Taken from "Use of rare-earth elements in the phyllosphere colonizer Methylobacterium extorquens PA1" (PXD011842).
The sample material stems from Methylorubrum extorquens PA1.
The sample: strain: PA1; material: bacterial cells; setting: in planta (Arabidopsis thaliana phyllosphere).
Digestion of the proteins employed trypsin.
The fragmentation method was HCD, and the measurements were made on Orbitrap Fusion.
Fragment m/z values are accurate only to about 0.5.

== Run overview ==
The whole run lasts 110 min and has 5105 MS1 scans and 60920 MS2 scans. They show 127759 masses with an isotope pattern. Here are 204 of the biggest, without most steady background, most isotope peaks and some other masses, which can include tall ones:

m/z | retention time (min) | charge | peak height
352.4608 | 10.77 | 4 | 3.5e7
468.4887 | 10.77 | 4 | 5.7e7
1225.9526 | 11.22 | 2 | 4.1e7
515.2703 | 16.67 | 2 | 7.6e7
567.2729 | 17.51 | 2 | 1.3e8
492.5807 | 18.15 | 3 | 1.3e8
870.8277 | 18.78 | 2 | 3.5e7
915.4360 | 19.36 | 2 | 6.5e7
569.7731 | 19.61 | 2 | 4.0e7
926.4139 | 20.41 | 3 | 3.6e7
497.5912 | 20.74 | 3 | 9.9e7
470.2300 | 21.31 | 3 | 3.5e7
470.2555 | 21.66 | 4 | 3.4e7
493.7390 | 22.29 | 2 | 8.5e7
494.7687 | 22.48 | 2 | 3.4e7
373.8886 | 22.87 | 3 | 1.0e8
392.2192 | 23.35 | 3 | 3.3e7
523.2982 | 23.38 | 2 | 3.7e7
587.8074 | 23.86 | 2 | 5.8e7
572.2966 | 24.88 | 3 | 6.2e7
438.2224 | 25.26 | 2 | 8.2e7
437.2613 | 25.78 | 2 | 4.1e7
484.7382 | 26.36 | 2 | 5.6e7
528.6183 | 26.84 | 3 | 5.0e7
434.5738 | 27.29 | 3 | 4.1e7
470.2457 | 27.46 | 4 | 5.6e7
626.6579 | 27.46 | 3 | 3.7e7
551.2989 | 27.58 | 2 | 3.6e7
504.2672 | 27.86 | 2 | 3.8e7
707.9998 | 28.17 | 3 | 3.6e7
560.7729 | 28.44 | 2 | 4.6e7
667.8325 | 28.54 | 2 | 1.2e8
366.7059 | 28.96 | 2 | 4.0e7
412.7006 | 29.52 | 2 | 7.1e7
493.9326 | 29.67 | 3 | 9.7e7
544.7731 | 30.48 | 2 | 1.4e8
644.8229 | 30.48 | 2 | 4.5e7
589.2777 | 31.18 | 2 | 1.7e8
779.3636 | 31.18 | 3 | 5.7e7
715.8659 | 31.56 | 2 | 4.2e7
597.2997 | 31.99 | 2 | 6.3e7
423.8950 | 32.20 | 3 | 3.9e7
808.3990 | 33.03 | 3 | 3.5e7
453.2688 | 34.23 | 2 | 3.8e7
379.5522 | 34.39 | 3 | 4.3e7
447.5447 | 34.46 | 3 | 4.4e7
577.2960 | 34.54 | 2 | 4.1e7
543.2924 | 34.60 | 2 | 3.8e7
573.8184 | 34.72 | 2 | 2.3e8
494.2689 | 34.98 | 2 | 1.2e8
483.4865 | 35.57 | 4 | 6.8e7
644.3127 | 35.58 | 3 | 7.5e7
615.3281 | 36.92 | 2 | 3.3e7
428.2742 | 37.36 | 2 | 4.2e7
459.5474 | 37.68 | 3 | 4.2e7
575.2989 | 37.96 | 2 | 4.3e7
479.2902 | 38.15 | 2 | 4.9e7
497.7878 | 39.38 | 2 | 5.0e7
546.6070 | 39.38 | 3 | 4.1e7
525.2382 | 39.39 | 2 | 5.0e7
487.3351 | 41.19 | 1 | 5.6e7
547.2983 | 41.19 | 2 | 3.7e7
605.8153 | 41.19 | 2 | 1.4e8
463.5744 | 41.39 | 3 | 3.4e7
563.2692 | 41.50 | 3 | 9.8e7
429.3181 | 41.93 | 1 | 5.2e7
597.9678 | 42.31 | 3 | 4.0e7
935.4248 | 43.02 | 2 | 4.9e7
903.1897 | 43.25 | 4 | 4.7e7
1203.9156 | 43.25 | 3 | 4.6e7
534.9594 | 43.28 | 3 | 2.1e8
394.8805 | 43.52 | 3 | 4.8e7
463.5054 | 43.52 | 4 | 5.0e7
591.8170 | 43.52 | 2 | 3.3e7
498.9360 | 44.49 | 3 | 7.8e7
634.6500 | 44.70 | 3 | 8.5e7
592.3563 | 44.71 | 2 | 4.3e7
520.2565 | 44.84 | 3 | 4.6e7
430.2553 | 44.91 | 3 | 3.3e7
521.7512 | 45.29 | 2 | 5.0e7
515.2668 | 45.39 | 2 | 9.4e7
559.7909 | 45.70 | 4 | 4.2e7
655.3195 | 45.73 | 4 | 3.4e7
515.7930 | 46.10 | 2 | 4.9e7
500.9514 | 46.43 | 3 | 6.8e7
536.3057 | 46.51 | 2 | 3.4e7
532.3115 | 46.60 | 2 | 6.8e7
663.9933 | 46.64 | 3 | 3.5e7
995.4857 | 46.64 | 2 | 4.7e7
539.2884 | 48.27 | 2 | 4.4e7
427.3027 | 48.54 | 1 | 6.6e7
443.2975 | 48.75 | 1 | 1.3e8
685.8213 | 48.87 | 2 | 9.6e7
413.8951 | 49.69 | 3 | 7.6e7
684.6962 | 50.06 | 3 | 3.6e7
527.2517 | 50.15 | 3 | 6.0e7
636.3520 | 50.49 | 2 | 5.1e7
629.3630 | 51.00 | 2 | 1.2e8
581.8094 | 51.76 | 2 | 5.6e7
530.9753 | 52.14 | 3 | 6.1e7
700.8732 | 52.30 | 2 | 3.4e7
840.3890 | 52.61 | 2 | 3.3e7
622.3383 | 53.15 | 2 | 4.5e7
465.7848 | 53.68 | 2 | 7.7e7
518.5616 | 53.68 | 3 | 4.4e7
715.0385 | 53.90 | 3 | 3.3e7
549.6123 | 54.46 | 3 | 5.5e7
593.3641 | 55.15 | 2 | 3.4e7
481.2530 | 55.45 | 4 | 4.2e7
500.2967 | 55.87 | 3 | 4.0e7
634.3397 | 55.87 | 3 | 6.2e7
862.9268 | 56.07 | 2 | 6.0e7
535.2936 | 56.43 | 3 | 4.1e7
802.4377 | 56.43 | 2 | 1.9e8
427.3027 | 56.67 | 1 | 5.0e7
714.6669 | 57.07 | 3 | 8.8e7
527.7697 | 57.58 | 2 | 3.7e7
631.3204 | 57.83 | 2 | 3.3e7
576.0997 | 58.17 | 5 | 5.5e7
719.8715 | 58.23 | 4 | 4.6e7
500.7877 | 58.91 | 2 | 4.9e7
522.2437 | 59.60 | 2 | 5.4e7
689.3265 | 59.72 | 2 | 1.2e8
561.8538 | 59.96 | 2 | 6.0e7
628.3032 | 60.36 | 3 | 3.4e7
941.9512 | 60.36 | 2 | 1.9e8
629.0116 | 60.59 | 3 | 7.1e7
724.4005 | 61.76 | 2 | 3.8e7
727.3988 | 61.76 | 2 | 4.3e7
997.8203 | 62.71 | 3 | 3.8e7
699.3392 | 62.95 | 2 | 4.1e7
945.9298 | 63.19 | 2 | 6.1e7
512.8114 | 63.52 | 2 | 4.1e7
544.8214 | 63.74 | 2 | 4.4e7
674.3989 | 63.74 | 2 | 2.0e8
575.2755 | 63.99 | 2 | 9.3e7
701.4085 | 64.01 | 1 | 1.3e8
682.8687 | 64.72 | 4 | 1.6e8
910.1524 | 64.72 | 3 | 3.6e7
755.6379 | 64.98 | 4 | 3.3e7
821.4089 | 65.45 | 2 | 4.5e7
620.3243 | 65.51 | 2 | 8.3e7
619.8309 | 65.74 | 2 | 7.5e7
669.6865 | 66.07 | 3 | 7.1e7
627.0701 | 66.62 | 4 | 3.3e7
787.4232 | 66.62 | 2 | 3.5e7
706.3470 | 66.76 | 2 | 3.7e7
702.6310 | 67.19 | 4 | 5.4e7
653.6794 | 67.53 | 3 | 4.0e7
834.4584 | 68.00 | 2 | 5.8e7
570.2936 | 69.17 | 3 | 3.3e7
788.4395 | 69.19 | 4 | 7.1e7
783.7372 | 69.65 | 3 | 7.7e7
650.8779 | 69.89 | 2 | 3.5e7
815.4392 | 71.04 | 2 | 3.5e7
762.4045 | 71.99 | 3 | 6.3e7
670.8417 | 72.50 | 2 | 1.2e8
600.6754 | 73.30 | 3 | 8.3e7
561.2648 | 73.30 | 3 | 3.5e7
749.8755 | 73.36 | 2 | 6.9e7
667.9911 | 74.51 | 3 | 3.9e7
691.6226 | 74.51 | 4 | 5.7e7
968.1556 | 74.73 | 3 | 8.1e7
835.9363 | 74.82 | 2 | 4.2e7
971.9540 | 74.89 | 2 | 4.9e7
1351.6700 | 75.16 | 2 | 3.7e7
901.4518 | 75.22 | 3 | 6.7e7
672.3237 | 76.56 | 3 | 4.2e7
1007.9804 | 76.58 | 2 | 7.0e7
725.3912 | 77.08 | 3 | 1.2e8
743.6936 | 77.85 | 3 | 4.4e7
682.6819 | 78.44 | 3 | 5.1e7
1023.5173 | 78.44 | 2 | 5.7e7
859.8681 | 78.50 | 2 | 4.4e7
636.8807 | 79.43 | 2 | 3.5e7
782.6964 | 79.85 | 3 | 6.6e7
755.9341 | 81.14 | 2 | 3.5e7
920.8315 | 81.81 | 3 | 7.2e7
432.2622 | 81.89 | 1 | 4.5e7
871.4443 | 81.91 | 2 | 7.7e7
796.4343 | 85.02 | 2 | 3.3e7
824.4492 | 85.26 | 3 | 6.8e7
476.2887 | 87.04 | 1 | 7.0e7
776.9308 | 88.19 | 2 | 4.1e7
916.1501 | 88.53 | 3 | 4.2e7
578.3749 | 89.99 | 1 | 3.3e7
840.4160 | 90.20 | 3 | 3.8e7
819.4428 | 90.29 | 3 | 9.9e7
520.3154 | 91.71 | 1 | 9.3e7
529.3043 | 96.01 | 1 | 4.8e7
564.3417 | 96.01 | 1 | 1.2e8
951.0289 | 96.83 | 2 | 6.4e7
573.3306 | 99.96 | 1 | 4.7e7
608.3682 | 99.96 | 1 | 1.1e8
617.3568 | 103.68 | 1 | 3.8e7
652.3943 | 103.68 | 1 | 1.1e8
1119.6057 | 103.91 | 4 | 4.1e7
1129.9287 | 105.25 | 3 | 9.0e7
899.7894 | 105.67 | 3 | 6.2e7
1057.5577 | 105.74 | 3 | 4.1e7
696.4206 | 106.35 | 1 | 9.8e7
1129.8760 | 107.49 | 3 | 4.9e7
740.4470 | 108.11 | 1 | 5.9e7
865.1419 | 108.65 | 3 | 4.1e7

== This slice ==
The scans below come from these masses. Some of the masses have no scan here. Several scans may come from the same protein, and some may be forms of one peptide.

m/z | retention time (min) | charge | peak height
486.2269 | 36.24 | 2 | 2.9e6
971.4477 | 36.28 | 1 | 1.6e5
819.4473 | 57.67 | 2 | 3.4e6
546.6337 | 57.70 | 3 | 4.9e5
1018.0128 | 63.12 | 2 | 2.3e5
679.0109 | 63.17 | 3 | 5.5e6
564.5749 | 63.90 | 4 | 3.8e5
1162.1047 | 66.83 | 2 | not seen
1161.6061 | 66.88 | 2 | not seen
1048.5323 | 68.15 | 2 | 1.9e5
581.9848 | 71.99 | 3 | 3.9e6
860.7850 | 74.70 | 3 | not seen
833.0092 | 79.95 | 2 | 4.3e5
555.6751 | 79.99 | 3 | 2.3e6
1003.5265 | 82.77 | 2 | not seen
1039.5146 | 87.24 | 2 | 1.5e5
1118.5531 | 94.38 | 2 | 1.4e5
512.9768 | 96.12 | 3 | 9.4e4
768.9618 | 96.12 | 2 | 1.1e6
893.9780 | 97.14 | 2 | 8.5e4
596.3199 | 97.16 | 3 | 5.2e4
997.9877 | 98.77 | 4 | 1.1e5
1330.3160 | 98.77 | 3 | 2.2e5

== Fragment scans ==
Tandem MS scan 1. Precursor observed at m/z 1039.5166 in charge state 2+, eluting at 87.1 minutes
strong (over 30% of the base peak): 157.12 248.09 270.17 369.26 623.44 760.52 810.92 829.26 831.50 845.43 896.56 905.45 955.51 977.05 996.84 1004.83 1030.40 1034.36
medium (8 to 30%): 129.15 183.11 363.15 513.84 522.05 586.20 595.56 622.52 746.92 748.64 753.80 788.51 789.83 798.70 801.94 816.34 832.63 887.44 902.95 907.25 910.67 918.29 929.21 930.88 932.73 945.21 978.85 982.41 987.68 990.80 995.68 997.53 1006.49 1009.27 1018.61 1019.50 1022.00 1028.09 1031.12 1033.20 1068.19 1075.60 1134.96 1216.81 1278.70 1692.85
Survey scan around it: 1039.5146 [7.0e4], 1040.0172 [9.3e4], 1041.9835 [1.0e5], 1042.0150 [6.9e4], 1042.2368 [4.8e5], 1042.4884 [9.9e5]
Candidate: (carb)-ILVNTSETTNMAHFIDTK [highly likely, 90%]
What each peak is:
y2+ 248.09
y3+ 363.15
y5+ 623.44
y6+ 760.52
y7+ 831.50
y11+ 1278.70
y14++ 798.70
b1+ 157.12
b2+ 270.17
b3+ 369.26
b14++ 801.94
y15-NH3+ 1692.85
a1+ or y1-H2O+ 129.15
precursor-H2O++ 1030.40
y7+ isotope 832.63

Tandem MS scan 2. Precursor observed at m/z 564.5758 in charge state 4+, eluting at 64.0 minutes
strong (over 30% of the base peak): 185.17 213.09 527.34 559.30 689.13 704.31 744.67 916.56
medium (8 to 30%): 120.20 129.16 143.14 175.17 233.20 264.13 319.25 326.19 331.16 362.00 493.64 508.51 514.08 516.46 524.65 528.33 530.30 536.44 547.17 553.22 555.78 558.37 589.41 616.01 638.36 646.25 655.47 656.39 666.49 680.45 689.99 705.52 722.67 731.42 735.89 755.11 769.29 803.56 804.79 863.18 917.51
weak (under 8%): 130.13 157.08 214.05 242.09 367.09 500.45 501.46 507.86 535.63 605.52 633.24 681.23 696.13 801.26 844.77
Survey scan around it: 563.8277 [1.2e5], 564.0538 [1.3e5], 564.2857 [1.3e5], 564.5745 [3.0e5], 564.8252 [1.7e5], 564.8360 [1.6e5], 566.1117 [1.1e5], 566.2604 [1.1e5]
Candidate: KITFKIPSVTDEQIQPVGVR [almost certain, 99%]
What each peak is:
y1+ 175.17
y3+ 331.16
y5+ 527.34
y6+ 655.47
b2+ 242.09
b6+ 731.42
b9++ 507.86
b10++ 558.37
b11++ 616.01
b12++ 680.45
b13++ 744.67
b14++ 801.26
y1-H2O+ 157.08
b3-NH3+ 326.19
y6-NH3+ or y17+++ 638.36
F immonium 120.20
y5+ isotope 528.33
y6+ isotope 656.39

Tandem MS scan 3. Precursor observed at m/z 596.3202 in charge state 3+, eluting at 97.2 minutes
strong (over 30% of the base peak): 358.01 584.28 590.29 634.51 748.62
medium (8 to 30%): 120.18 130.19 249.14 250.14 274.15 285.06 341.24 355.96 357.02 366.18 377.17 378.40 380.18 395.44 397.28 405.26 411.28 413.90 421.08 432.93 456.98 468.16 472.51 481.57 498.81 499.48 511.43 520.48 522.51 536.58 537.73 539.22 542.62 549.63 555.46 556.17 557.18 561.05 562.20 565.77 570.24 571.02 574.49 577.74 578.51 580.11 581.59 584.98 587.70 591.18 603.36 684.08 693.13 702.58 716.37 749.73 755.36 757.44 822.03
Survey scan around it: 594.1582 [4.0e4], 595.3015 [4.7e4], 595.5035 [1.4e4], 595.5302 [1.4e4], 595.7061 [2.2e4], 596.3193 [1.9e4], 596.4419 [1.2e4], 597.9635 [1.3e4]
Candidate: (carb)-TFEVIDNVLVDARPR [highly likely, 85%]
What each peak is:
y7++ 413.90
y10++ 577.74
y11++ 634.51
y12++ 684.08
y13++ 748.62
y14++ 822.03
b3+ 421.08
b9++ 537.73
b2-H2O+ 274.15
y4+ or y13+++ 499.48
precursor-H2O+++ 590.29
F immonium 120.18

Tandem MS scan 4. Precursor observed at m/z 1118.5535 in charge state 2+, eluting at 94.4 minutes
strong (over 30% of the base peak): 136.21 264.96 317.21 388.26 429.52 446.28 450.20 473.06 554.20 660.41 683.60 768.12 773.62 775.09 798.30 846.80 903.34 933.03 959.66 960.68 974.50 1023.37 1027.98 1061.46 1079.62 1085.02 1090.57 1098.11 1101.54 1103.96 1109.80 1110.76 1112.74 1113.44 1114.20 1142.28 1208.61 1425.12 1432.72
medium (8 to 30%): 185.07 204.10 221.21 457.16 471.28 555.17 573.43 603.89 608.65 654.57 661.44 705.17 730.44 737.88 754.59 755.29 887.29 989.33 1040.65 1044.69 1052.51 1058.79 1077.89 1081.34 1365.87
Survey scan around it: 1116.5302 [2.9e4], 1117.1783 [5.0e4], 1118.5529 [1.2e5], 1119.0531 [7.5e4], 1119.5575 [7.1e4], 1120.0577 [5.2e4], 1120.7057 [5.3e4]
Candidate: (pyro)-QLYTTNGTSNDVSVIDVEGLK [highly likely, 90%]
What each peak is:
y3+ 317.21
y4+ 446.28
y6+ 660.41
y7+ 773.62
y9+ 959.66
y10+ 1058.79
b3+ 388.26
y10-H2O+ 1040.65
b4-H2O+ 471.28
b5-NH3+ 573.43
precursor-H2O++ 1109.80
Y immonium 136.21
y6+ isotope 661.44

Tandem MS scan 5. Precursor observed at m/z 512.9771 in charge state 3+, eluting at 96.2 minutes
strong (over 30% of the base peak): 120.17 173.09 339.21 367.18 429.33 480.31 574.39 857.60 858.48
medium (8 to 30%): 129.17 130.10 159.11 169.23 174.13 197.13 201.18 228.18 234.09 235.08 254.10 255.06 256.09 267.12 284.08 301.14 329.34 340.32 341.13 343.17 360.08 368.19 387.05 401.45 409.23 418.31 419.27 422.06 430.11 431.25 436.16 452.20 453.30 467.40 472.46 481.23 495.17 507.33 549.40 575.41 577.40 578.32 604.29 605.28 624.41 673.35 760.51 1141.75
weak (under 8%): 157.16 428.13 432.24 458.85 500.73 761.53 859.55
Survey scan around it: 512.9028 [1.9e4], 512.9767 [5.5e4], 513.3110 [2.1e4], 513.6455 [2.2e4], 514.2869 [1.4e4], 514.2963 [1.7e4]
Candidate: SIPVGLLPWGVAISK [almost certain, 99%]
What each peak is:
y2+ 234.09
y4+ 418.31
y6+ 574.39
y7+ 760.51
y8+ 857.60
y8++ 429.33
b2+ 201.18
y1-H2O+ 129.17
b6-H2O+ 549.40
a2+ 173.09
precursor-H2O+++ 507.33
W immonium 159.11
y4+ isotope 419.27
y6+ isotope 575.41
y7+ isotope 761.53

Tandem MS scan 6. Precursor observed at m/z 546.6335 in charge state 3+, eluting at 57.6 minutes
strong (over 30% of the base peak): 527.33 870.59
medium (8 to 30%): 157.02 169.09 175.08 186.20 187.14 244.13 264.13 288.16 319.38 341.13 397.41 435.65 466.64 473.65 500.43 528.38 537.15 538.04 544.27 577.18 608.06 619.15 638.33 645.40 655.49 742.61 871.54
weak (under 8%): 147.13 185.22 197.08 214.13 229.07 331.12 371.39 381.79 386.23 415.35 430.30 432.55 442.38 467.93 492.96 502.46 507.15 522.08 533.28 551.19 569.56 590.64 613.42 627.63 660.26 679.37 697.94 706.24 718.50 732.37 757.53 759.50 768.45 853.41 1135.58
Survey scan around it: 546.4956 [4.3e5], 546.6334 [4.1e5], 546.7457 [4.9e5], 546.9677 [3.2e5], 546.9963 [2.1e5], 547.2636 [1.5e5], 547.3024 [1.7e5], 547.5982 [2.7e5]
Against scan 2, this peptide measures about 617.40 Da lighter. Shared peaks include scan 2's y1+, y3+, y5+ and y6+. Moved by the same mass, divided by the ion's charge: scan 2's b13++ to 435.65 (b8++ here).
Candidate: IPSVTDEQIQPVGVR [almost certain, 99%]
What each peak is:
y1+ 175.08
y3+ 331.12
y4+ 430.30
y5+ 527.33
y6+ 655.49
y7+ 768.45
b4+ 397.41
b6+ 613.42
b7+ 742.61
b8+ 870.59
b8++ 435.65
b14++ 732.37
b12-H2O++ 645.40
y5+ isotope 528.38
b8+ isotope 871.54

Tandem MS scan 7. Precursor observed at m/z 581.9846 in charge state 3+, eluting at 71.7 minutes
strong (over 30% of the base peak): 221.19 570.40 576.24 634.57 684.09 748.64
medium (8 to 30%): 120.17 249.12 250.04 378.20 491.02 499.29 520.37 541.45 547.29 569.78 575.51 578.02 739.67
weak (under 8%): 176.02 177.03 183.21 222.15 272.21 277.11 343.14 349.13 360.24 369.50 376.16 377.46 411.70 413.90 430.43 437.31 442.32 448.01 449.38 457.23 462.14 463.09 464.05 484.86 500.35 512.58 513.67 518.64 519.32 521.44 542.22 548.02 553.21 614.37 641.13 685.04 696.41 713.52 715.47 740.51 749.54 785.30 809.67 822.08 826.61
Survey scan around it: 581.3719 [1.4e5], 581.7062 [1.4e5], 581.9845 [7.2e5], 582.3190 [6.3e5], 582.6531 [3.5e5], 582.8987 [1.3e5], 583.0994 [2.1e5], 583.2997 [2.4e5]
Relative to scan 3, the neutral mass is about 43.01 Da lighter. Shared peaks include that scan's y7++, y10++, y11++, y12++, y13++ and y14++. Shifted by that mass: scan 3's b3+ to 378.20.
Candidate: TFEVIDNVLVDARPR [almost certain, 99%]
What each peak is:
y2+ 272.21
y4+ 499.29
y6+ 713.52
y7+ 826.61
y7++ 413.90
y9++ 520.37
y10++ 578.02
y11++ 634.57
y12++ 684.09
y13++ 748.64
y14++ 822.08
b2+ 249.12
b3+ 378.20
y13-H2O++ 739.67
a2+ 221.19
precursor-H2O+++ 576.24
F immonium 120.17
y4+ isotope 500.35

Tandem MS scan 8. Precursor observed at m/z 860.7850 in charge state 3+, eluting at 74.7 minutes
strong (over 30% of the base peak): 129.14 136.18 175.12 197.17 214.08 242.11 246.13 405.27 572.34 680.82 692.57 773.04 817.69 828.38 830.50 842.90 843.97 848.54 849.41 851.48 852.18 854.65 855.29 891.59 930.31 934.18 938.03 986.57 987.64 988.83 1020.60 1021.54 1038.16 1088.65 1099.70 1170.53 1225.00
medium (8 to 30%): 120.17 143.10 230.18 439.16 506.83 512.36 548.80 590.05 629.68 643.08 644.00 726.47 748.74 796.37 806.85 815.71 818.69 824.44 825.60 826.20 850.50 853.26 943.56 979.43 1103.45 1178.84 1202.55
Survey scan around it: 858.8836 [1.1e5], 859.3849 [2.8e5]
Candidate: QLYTTN(deam)GTSNDVSVIDVEGLKVVK [about even, 45%]; or QLYTTNGTSN(deam)DVSVIDVEGLKVVK [about even, 40%]
Same sequence; the site is what is uncertain.
What each peak is, taking the likeliest candidate:
y2+ 246.13
y9+ 986.57
y10+ 1099.70
y18++ 930.31
y19++ 987.64
y20++ 1038.16
y21++ 1088.65
y21+++ 726.47
y22++ 1170.53
b2+ 242.11
b3+ 405.27
y1-H2O+ 129.14
a2+ 214.08
Y immonium 136.18

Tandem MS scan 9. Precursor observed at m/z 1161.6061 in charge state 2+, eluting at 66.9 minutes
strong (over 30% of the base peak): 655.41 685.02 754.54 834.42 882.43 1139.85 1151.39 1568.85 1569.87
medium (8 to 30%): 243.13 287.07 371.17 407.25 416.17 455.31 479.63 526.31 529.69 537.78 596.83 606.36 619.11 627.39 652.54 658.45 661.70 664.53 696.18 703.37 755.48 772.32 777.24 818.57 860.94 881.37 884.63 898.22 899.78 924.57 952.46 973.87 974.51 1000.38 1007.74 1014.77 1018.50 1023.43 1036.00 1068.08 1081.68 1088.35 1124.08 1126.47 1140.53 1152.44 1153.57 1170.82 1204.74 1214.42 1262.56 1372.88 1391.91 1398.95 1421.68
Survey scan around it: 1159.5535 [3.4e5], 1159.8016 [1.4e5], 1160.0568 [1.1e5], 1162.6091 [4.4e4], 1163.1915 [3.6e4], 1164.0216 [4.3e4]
Candidate: NKVLAEVPVGVEPEGMGLSPDGK [highly likely, 90%]
What each peak is:
y4+ 416.17
y14+ 1372.88
y16+ 1568.85
b2+ 243.13
b4+ 455.31
b5+ 526.31
b6+ 655.41
b7+ 754.54
b10+ 1007.74
a6+ 627.39
y17++ or b8-NH3+ 834.42
y16+ isotope 1569.87

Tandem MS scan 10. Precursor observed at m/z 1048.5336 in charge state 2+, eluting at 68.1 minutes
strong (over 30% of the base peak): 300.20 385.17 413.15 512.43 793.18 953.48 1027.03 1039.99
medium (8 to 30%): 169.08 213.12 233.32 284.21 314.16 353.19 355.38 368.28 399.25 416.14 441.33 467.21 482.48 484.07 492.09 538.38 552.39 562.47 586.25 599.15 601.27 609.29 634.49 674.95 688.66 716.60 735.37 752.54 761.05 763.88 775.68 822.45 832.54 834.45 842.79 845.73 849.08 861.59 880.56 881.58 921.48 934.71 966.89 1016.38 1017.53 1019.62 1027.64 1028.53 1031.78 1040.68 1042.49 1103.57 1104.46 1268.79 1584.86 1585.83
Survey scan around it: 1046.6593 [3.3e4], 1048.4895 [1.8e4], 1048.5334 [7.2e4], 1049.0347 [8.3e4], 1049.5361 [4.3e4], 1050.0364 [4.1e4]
Candidate: VLAEVPVGVEPEGM(ox)GLSPDGK [highly likely, 90%]
What each peak is:
y4+ 416.14
y11+ 1103.57
y11++ 552.39
y16+ 1584.86
y16++ 793.18
y17++ 842.79
b2+ 213.12
b3+ 284.21
b4+ 413.15
b5+ 512.43
b6+ 609.29
y4-NH3+ 399.25
a4+ 385.17
precursor-H2O++ 1039.99
y11+ isotope 1104.46
y16+ isotope 1585.83

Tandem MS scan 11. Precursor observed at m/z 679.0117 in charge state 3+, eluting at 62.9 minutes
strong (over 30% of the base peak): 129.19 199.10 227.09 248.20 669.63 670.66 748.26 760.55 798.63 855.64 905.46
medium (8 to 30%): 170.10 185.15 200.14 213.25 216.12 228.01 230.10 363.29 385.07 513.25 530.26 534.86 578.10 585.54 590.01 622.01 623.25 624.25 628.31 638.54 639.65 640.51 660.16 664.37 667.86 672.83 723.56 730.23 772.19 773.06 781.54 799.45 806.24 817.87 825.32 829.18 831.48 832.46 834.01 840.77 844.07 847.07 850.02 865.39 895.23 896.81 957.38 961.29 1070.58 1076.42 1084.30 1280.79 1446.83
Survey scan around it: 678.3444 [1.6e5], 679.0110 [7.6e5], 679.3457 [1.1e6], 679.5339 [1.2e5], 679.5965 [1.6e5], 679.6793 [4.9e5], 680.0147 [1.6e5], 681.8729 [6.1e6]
Compared with scan 1, the neutral mass is about 43.01 Da lighter. Recurring here: scan 1's y2+, y3+, y5+, y6+, y7+ and y14++. Shifted by that mass: scan 1's b2+ to 227.09.
Candidate: ILVNTSETTNMAHFIDTK [almost certain, 99%]
What each peak is:
y2+ 248.20
y3+ 363.29
y5+ 623.25
y6+ 760.55
y7+ 831.48
y9+ 1076.42
y11++ 639.65
y13++ 748.26
y14++ 798.63
y15++ 855.64
b2+ 227.09
b6+ 628.31
b12++ 638.54
y1-H2O+ 129.19
y2-H2O+ 230.10
a2+ 199.10
y7+ isotope 832.46

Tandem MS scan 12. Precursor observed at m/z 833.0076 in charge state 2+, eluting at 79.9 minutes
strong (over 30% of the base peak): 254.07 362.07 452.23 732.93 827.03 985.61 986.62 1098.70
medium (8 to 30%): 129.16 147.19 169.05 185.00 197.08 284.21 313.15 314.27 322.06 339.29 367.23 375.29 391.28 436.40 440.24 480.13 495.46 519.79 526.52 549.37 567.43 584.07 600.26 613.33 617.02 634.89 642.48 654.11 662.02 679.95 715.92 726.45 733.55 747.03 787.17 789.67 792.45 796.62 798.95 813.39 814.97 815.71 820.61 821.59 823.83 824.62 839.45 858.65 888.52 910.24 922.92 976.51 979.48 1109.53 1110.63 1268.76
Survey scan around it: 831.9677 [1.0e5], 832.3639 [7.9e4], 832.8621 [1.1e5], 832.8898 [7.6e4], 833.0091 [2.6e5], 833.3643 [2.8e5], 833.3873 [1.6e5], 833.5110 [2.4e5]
Relative to scan 5, the neutral mass is about 128.09 Da heavier. Shifted by that mass: scan 5's y2+ to 362.07 (y3+ here), y7+ to 888.52 (y8+ here), y8+ to 985.61 (y9+ here).
Candidate: SIPVGLLPWGVAISKK [almost certain, 99%]
What each peak is:
y1+ 147.19
y3+ 362.07
y8+ 888.52
y9+ 985.61
y10+ 1098.70
y12+ 1268.76
y12++ 634.89
y14++ 732.93
y15++ 789.67
b6+ 567.43
y1-H2O+ 129.16
b6-H2O+ 549.37
y9+ isotope 986.62

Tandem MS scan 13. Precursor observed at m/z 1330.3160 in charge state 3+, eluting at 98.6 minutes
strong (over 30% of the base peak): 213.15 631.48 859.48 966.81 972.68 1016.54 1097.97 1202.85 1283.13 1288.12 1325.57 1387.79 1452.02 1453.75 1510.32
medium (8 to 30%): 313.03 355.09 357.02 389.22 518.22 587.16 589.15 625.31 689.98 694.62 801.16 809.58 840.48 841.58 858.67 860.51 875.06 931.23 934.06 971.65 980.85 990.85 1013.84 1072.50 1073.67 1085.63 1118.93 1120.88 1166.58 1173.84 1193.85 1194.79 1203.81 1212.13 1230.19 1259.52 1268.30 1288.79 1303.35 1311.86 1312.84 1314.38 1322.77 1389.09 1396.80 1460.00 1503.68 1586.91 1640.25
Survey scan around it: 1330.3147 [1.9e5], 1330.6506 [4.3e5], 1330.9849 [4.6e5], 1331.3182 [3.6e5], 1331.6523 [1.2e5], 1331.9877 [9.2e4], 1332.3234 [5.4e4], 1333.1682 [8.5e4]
Candidate: SGPDPEQFILDQSGNPLYVANEDDSQVTILDIEKNK [almost certain, 99%]
What each peak is:
y3+ 389.22
y4+ 518.22
y5+ 631.48
y7+ 859.48
y8+ 972.68
y9+ 1073.67
y10++ 587.16
y12+ 1387.79
y12++ 694.62
y14++ 809.58
y17++ 966.81
y19++ 1097.97
y21++ 1202.85
y23++ 1288.12
y29++ 1640.25
b9+ 971.65
y21-H2O++ 1193.85
y24-H2O++ 1322.77
b13-H2O+ 1396.80
b8-H2O+ or y22+++ 840.48
y16++ or y25+++ 931.23
y7+ isotope 860.51

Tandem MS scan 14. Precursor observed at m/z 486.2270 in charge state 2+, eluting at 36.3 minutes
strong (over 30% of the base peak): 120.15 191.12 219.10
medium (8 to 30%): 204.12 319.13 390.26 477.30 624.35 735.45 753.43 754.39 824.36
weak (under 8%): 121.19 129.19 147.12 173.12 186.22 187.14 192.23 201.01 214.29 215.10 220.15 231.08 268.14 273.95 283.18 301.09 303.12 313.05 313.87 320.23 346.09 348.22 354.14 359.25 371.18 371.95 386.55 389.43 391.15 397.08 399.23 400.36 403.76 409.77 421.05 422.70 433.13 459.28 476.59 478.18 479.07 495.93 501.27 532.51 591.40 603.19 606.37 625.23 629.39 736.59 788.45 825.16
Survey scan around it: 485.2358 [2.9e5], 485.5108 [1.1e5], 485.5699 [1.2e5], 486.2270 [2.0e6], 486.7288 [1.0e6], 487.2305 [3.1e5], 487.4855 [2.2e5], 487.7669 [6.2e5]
Candidate: FAEFSADGK [almost certain, 99%]
What each peak is:
y1+ 147.12
y2+ 204.12
y3+ 319.13
y4+ 390.26
y6+ 624.35
y7+ 753.43
y8+ 824.36
b2+ 219.10
b3+ 348.22
y1-H2O+ 129.19
y2-H2O+ 186.22
y3-H2O+ 301.09
y6-H2O+ 606.37
y7-H2O+ 735.45
a2+ 191.12
y4+ isotope 391.15
y6+ isotope 625.23
y7-H2O+ isotope 736.59
y7+ isotope 754.39

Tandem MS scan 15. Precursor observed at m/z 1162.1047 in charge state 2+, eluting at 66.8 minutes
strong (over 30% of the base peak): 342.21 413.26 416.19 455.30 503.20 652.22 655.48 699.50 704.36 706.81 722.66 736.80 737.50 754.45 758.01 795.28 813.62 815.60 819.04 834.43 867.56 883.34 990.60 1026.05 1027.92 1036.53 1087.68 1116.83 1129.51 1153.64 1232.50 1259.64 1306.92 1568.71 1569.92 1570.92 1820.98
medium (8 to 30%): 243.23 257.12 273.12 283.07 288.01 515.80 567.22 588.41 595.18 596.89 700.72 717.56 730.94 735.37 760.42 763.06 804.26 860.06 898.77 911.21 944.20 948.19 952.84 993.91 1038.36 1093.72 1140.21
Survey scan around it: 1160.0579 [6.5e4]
Candidate: NKVLAEVPVGVEPEGMGLSPDGK selected as M+1 [almost certain, 99%]
What each peak is:
y4+ 416.19
y5+ 503.20
y8+ 804.26
y11+ 1087.68
y16+ 1568.71
b2+ 243.23
b3+ 342.21
b4+ 455.30
b6+ 655.48
b7+ 754.45
b7-NH3+ 737.50
b8-NH3+ or y17++ 834.43
y10+ or b10-NH3+ 990.60

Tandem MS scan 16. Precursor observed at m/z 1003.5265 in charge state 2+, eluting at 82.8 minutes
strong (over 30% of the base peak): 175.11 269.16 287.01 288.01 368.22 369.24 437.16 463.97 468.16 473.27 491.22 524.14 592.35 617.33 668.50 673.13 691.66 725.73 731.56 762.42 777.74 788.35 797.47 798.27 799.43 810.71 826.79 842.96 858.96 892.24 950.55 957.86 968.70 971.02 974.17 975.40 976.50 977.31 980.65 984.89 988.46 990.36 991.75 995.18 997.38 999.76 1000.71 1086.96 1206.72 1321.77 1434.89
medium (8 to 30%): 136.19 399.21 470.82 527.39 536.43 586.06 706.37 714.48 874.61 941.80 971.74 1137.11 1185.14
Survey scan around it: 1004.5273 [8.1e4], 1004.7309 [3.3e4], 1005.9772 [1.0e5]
Candidate: ANTVSVIDTETLAVTGTWK [almost certain, 99%]
What each peak is:
y4+ 491.22
y5+ 592.35
y7+ 762.42
y11+ 1206.72
y12+ 1321.77
y13+ 1434.89
b5+ 473.27
b3-H2O+ 269.16
b4-H2O+ 368.22
b4-NH3+ 369.24

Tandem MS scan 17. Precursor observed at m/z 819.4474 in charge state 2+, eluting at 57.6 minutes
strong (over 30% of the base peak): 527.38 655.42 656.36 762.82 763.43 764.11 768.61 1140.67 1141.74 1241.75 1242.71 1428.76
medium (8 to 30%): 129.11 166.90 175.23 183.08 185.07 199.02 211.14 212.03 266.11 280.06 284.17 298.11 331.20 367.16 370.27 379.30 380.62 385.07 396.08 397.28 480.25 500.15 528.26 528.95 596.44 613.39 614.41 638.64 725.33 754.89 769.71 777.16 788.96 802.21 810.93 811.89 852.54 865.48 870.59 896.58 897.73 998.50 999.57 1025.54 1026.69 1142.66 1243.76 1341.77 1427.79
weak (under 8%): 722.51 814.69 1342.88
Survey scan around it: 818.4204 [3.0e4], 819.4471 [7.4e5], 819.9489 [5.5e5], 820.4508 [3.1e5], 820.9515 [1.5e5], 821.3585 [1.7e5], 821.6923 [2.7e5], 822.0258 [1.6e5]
Same neutral mass as scan 6, in a different charge state and at about the same time. The peaks in common include scan 6's b4+, b6+, b8+, y1+, y3+, y5+, y6+ and y7+.
Candidate: IPSVTDEQIQPVGVR [almost certain, 99%]
What each peak is:
y1+ 175.23
y3+ 331.20
y5+ 527.38
y6+ 655.42
y7+ 768.61
y7++ 385.07
y8+ 896.58
y9+ 1025.54
y10+ 1140.67
y11+ 1241.75
y13+ 1427.79
y14++ 762.82
b2+ 211.14
b3+ 298.11
b4+ 397.28
b6+ 613.39
b8+ 870.59
b4-H2O+ 379.30
b5-H2O+ 480.25
b8-H2O+ 852.54
a2+ 183.08
y5+ isotope 528.26
y6+ isotope 656.36
y7+ isotope 769.71

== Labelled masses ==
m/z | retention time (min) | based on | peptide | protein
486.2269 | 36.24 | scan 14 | FAEFSADGK | YVTN family beta-propeller repeat protein (A0A1S1P2F5)
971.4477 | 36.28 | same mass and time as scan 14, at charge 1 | FAEFSADGK | YVTN family beta-propeller repeat protein (A0A1S1P2F5)
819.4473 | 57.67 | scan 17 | IPSVTDEQIQPVGVR | YVTN family beta-propeller repeat protein (A0A1S1P2F5)
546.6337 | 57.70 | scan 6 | IPSVTDEQIQPVGVR | YVTN family beta-propeller repeat protein (A0A1S1P2F5)
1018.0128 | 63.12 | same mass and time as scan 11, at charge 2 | ILVNTSETTNMAHFIDTK | YVTN family beta-propeller repeat protein (A0A1S1P2F5)
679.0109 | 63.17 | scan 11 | ILVNTSETTNMAHFIDTK | YVTN family beta-propeller repeat protein (A0A1S1P2F5)
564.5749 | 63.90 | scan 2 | KITFKIPSVTDEQIQPVGVR | YVTN family beta-propeller repeat protein (A0A1S1P2F5)
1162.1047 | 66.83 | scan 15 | NKVLAEVPVGVEPEGMGLSPDGK selected as M+1 | YVTN family beta-propeller repeat protein (A0A1S1P2F5)
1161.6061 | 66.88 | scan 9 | NKVLAEVPVGVEPEGMGLSPDGK | YVTN family beta-propeller repeat protein (A0A1S1P2F5)
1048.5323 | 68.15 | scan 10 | VLAEVPVGVEPEGM(ox)GLSPDGK | YVTN family beta-propeller repeat protein (A0A1S1P2F5)
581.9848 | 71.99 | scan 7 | TFEVIDNVLVDARPR | YVTN family beta-propeller repeat protein (A0A1S1P2F5)
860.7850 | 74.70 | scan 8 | QLYTTN(deam)GTSNDVSVIDVEGLKVVK (site uncertain) | YVTN family beta-propeller repeat protein (A0A1S1P2F5)
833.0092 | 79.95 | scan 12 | SIPVGLLPWGVAISKK | YVTN family beta-propeller repeat protein (A0A1S1P2F5)
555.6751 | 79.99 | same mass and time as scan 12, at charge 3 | SIPVGLLPWGVAISKK | YVTN family beta-propeller repeat protein (A0A1S1P2F5)
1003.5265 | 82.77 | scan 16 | ANTVSVIDTETLAVTGTWK | YVTN family beta-propeller repeat protein (A0A1S1P2F5)
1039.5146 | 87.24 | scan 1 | (carb)-ILVNTSETTNMAHFIDTK | YVTN family beta-propeller repeat protein (A0A1S1P2F5)
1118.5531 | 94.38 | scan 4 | (pyro)-QLYTTNGTSNDVSVIDVEGLK | YVTN family beta-propeller repeat protein (A0A1S1P2F5)
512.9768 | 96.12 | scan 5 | SIPVGLLPWGVAISK | YVTN family beta-propeller repeat protein (A0A1S1P2F5)
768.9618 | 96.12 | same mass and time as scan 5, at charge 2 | SIPVGLLPWGVAISK | YVTN family beta-propeller repeat protein (A0A1S1P2F5)
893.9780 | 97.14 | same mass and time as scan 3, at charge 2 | (carb)-TFEVIDNVLVDARPR | YVTN family beta-propeller repeat protein (A0A1S1P2F5)
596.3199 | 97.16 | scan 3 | (carb)-TFEVIDNVLVDARPR | YVTN family beta-propeller repeat protein (A0A1S1P2F5)
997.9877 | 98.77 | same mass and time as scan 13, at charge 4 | SGPDPEQFILDQSGNPLYVANEDDSQVTILDIEKNK | YVTN family beta-propeller repeat protein (A0A1S1P2F5)
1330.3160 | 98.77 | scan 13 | SGPDPEQFILDQSGNPLYVANEDDSQVTILDIEKNK | YVTN family beta-propeller repeat protein (A0A1S1P2F5)

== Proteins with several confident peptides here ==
- Scans 1, 2, 3, 4, 5, 6, 7, 8, 9, 10, 11, 12, 13, 14, 15, 16 and 17: 13 peptides of YVTN family beta-propeller repeat protein (BK022_23925, A0A1S1P2F5, Methylorubrum extorquens). These scans cover residues 37-55, 98-196, 221-240 and 289-328 of its 328 residues.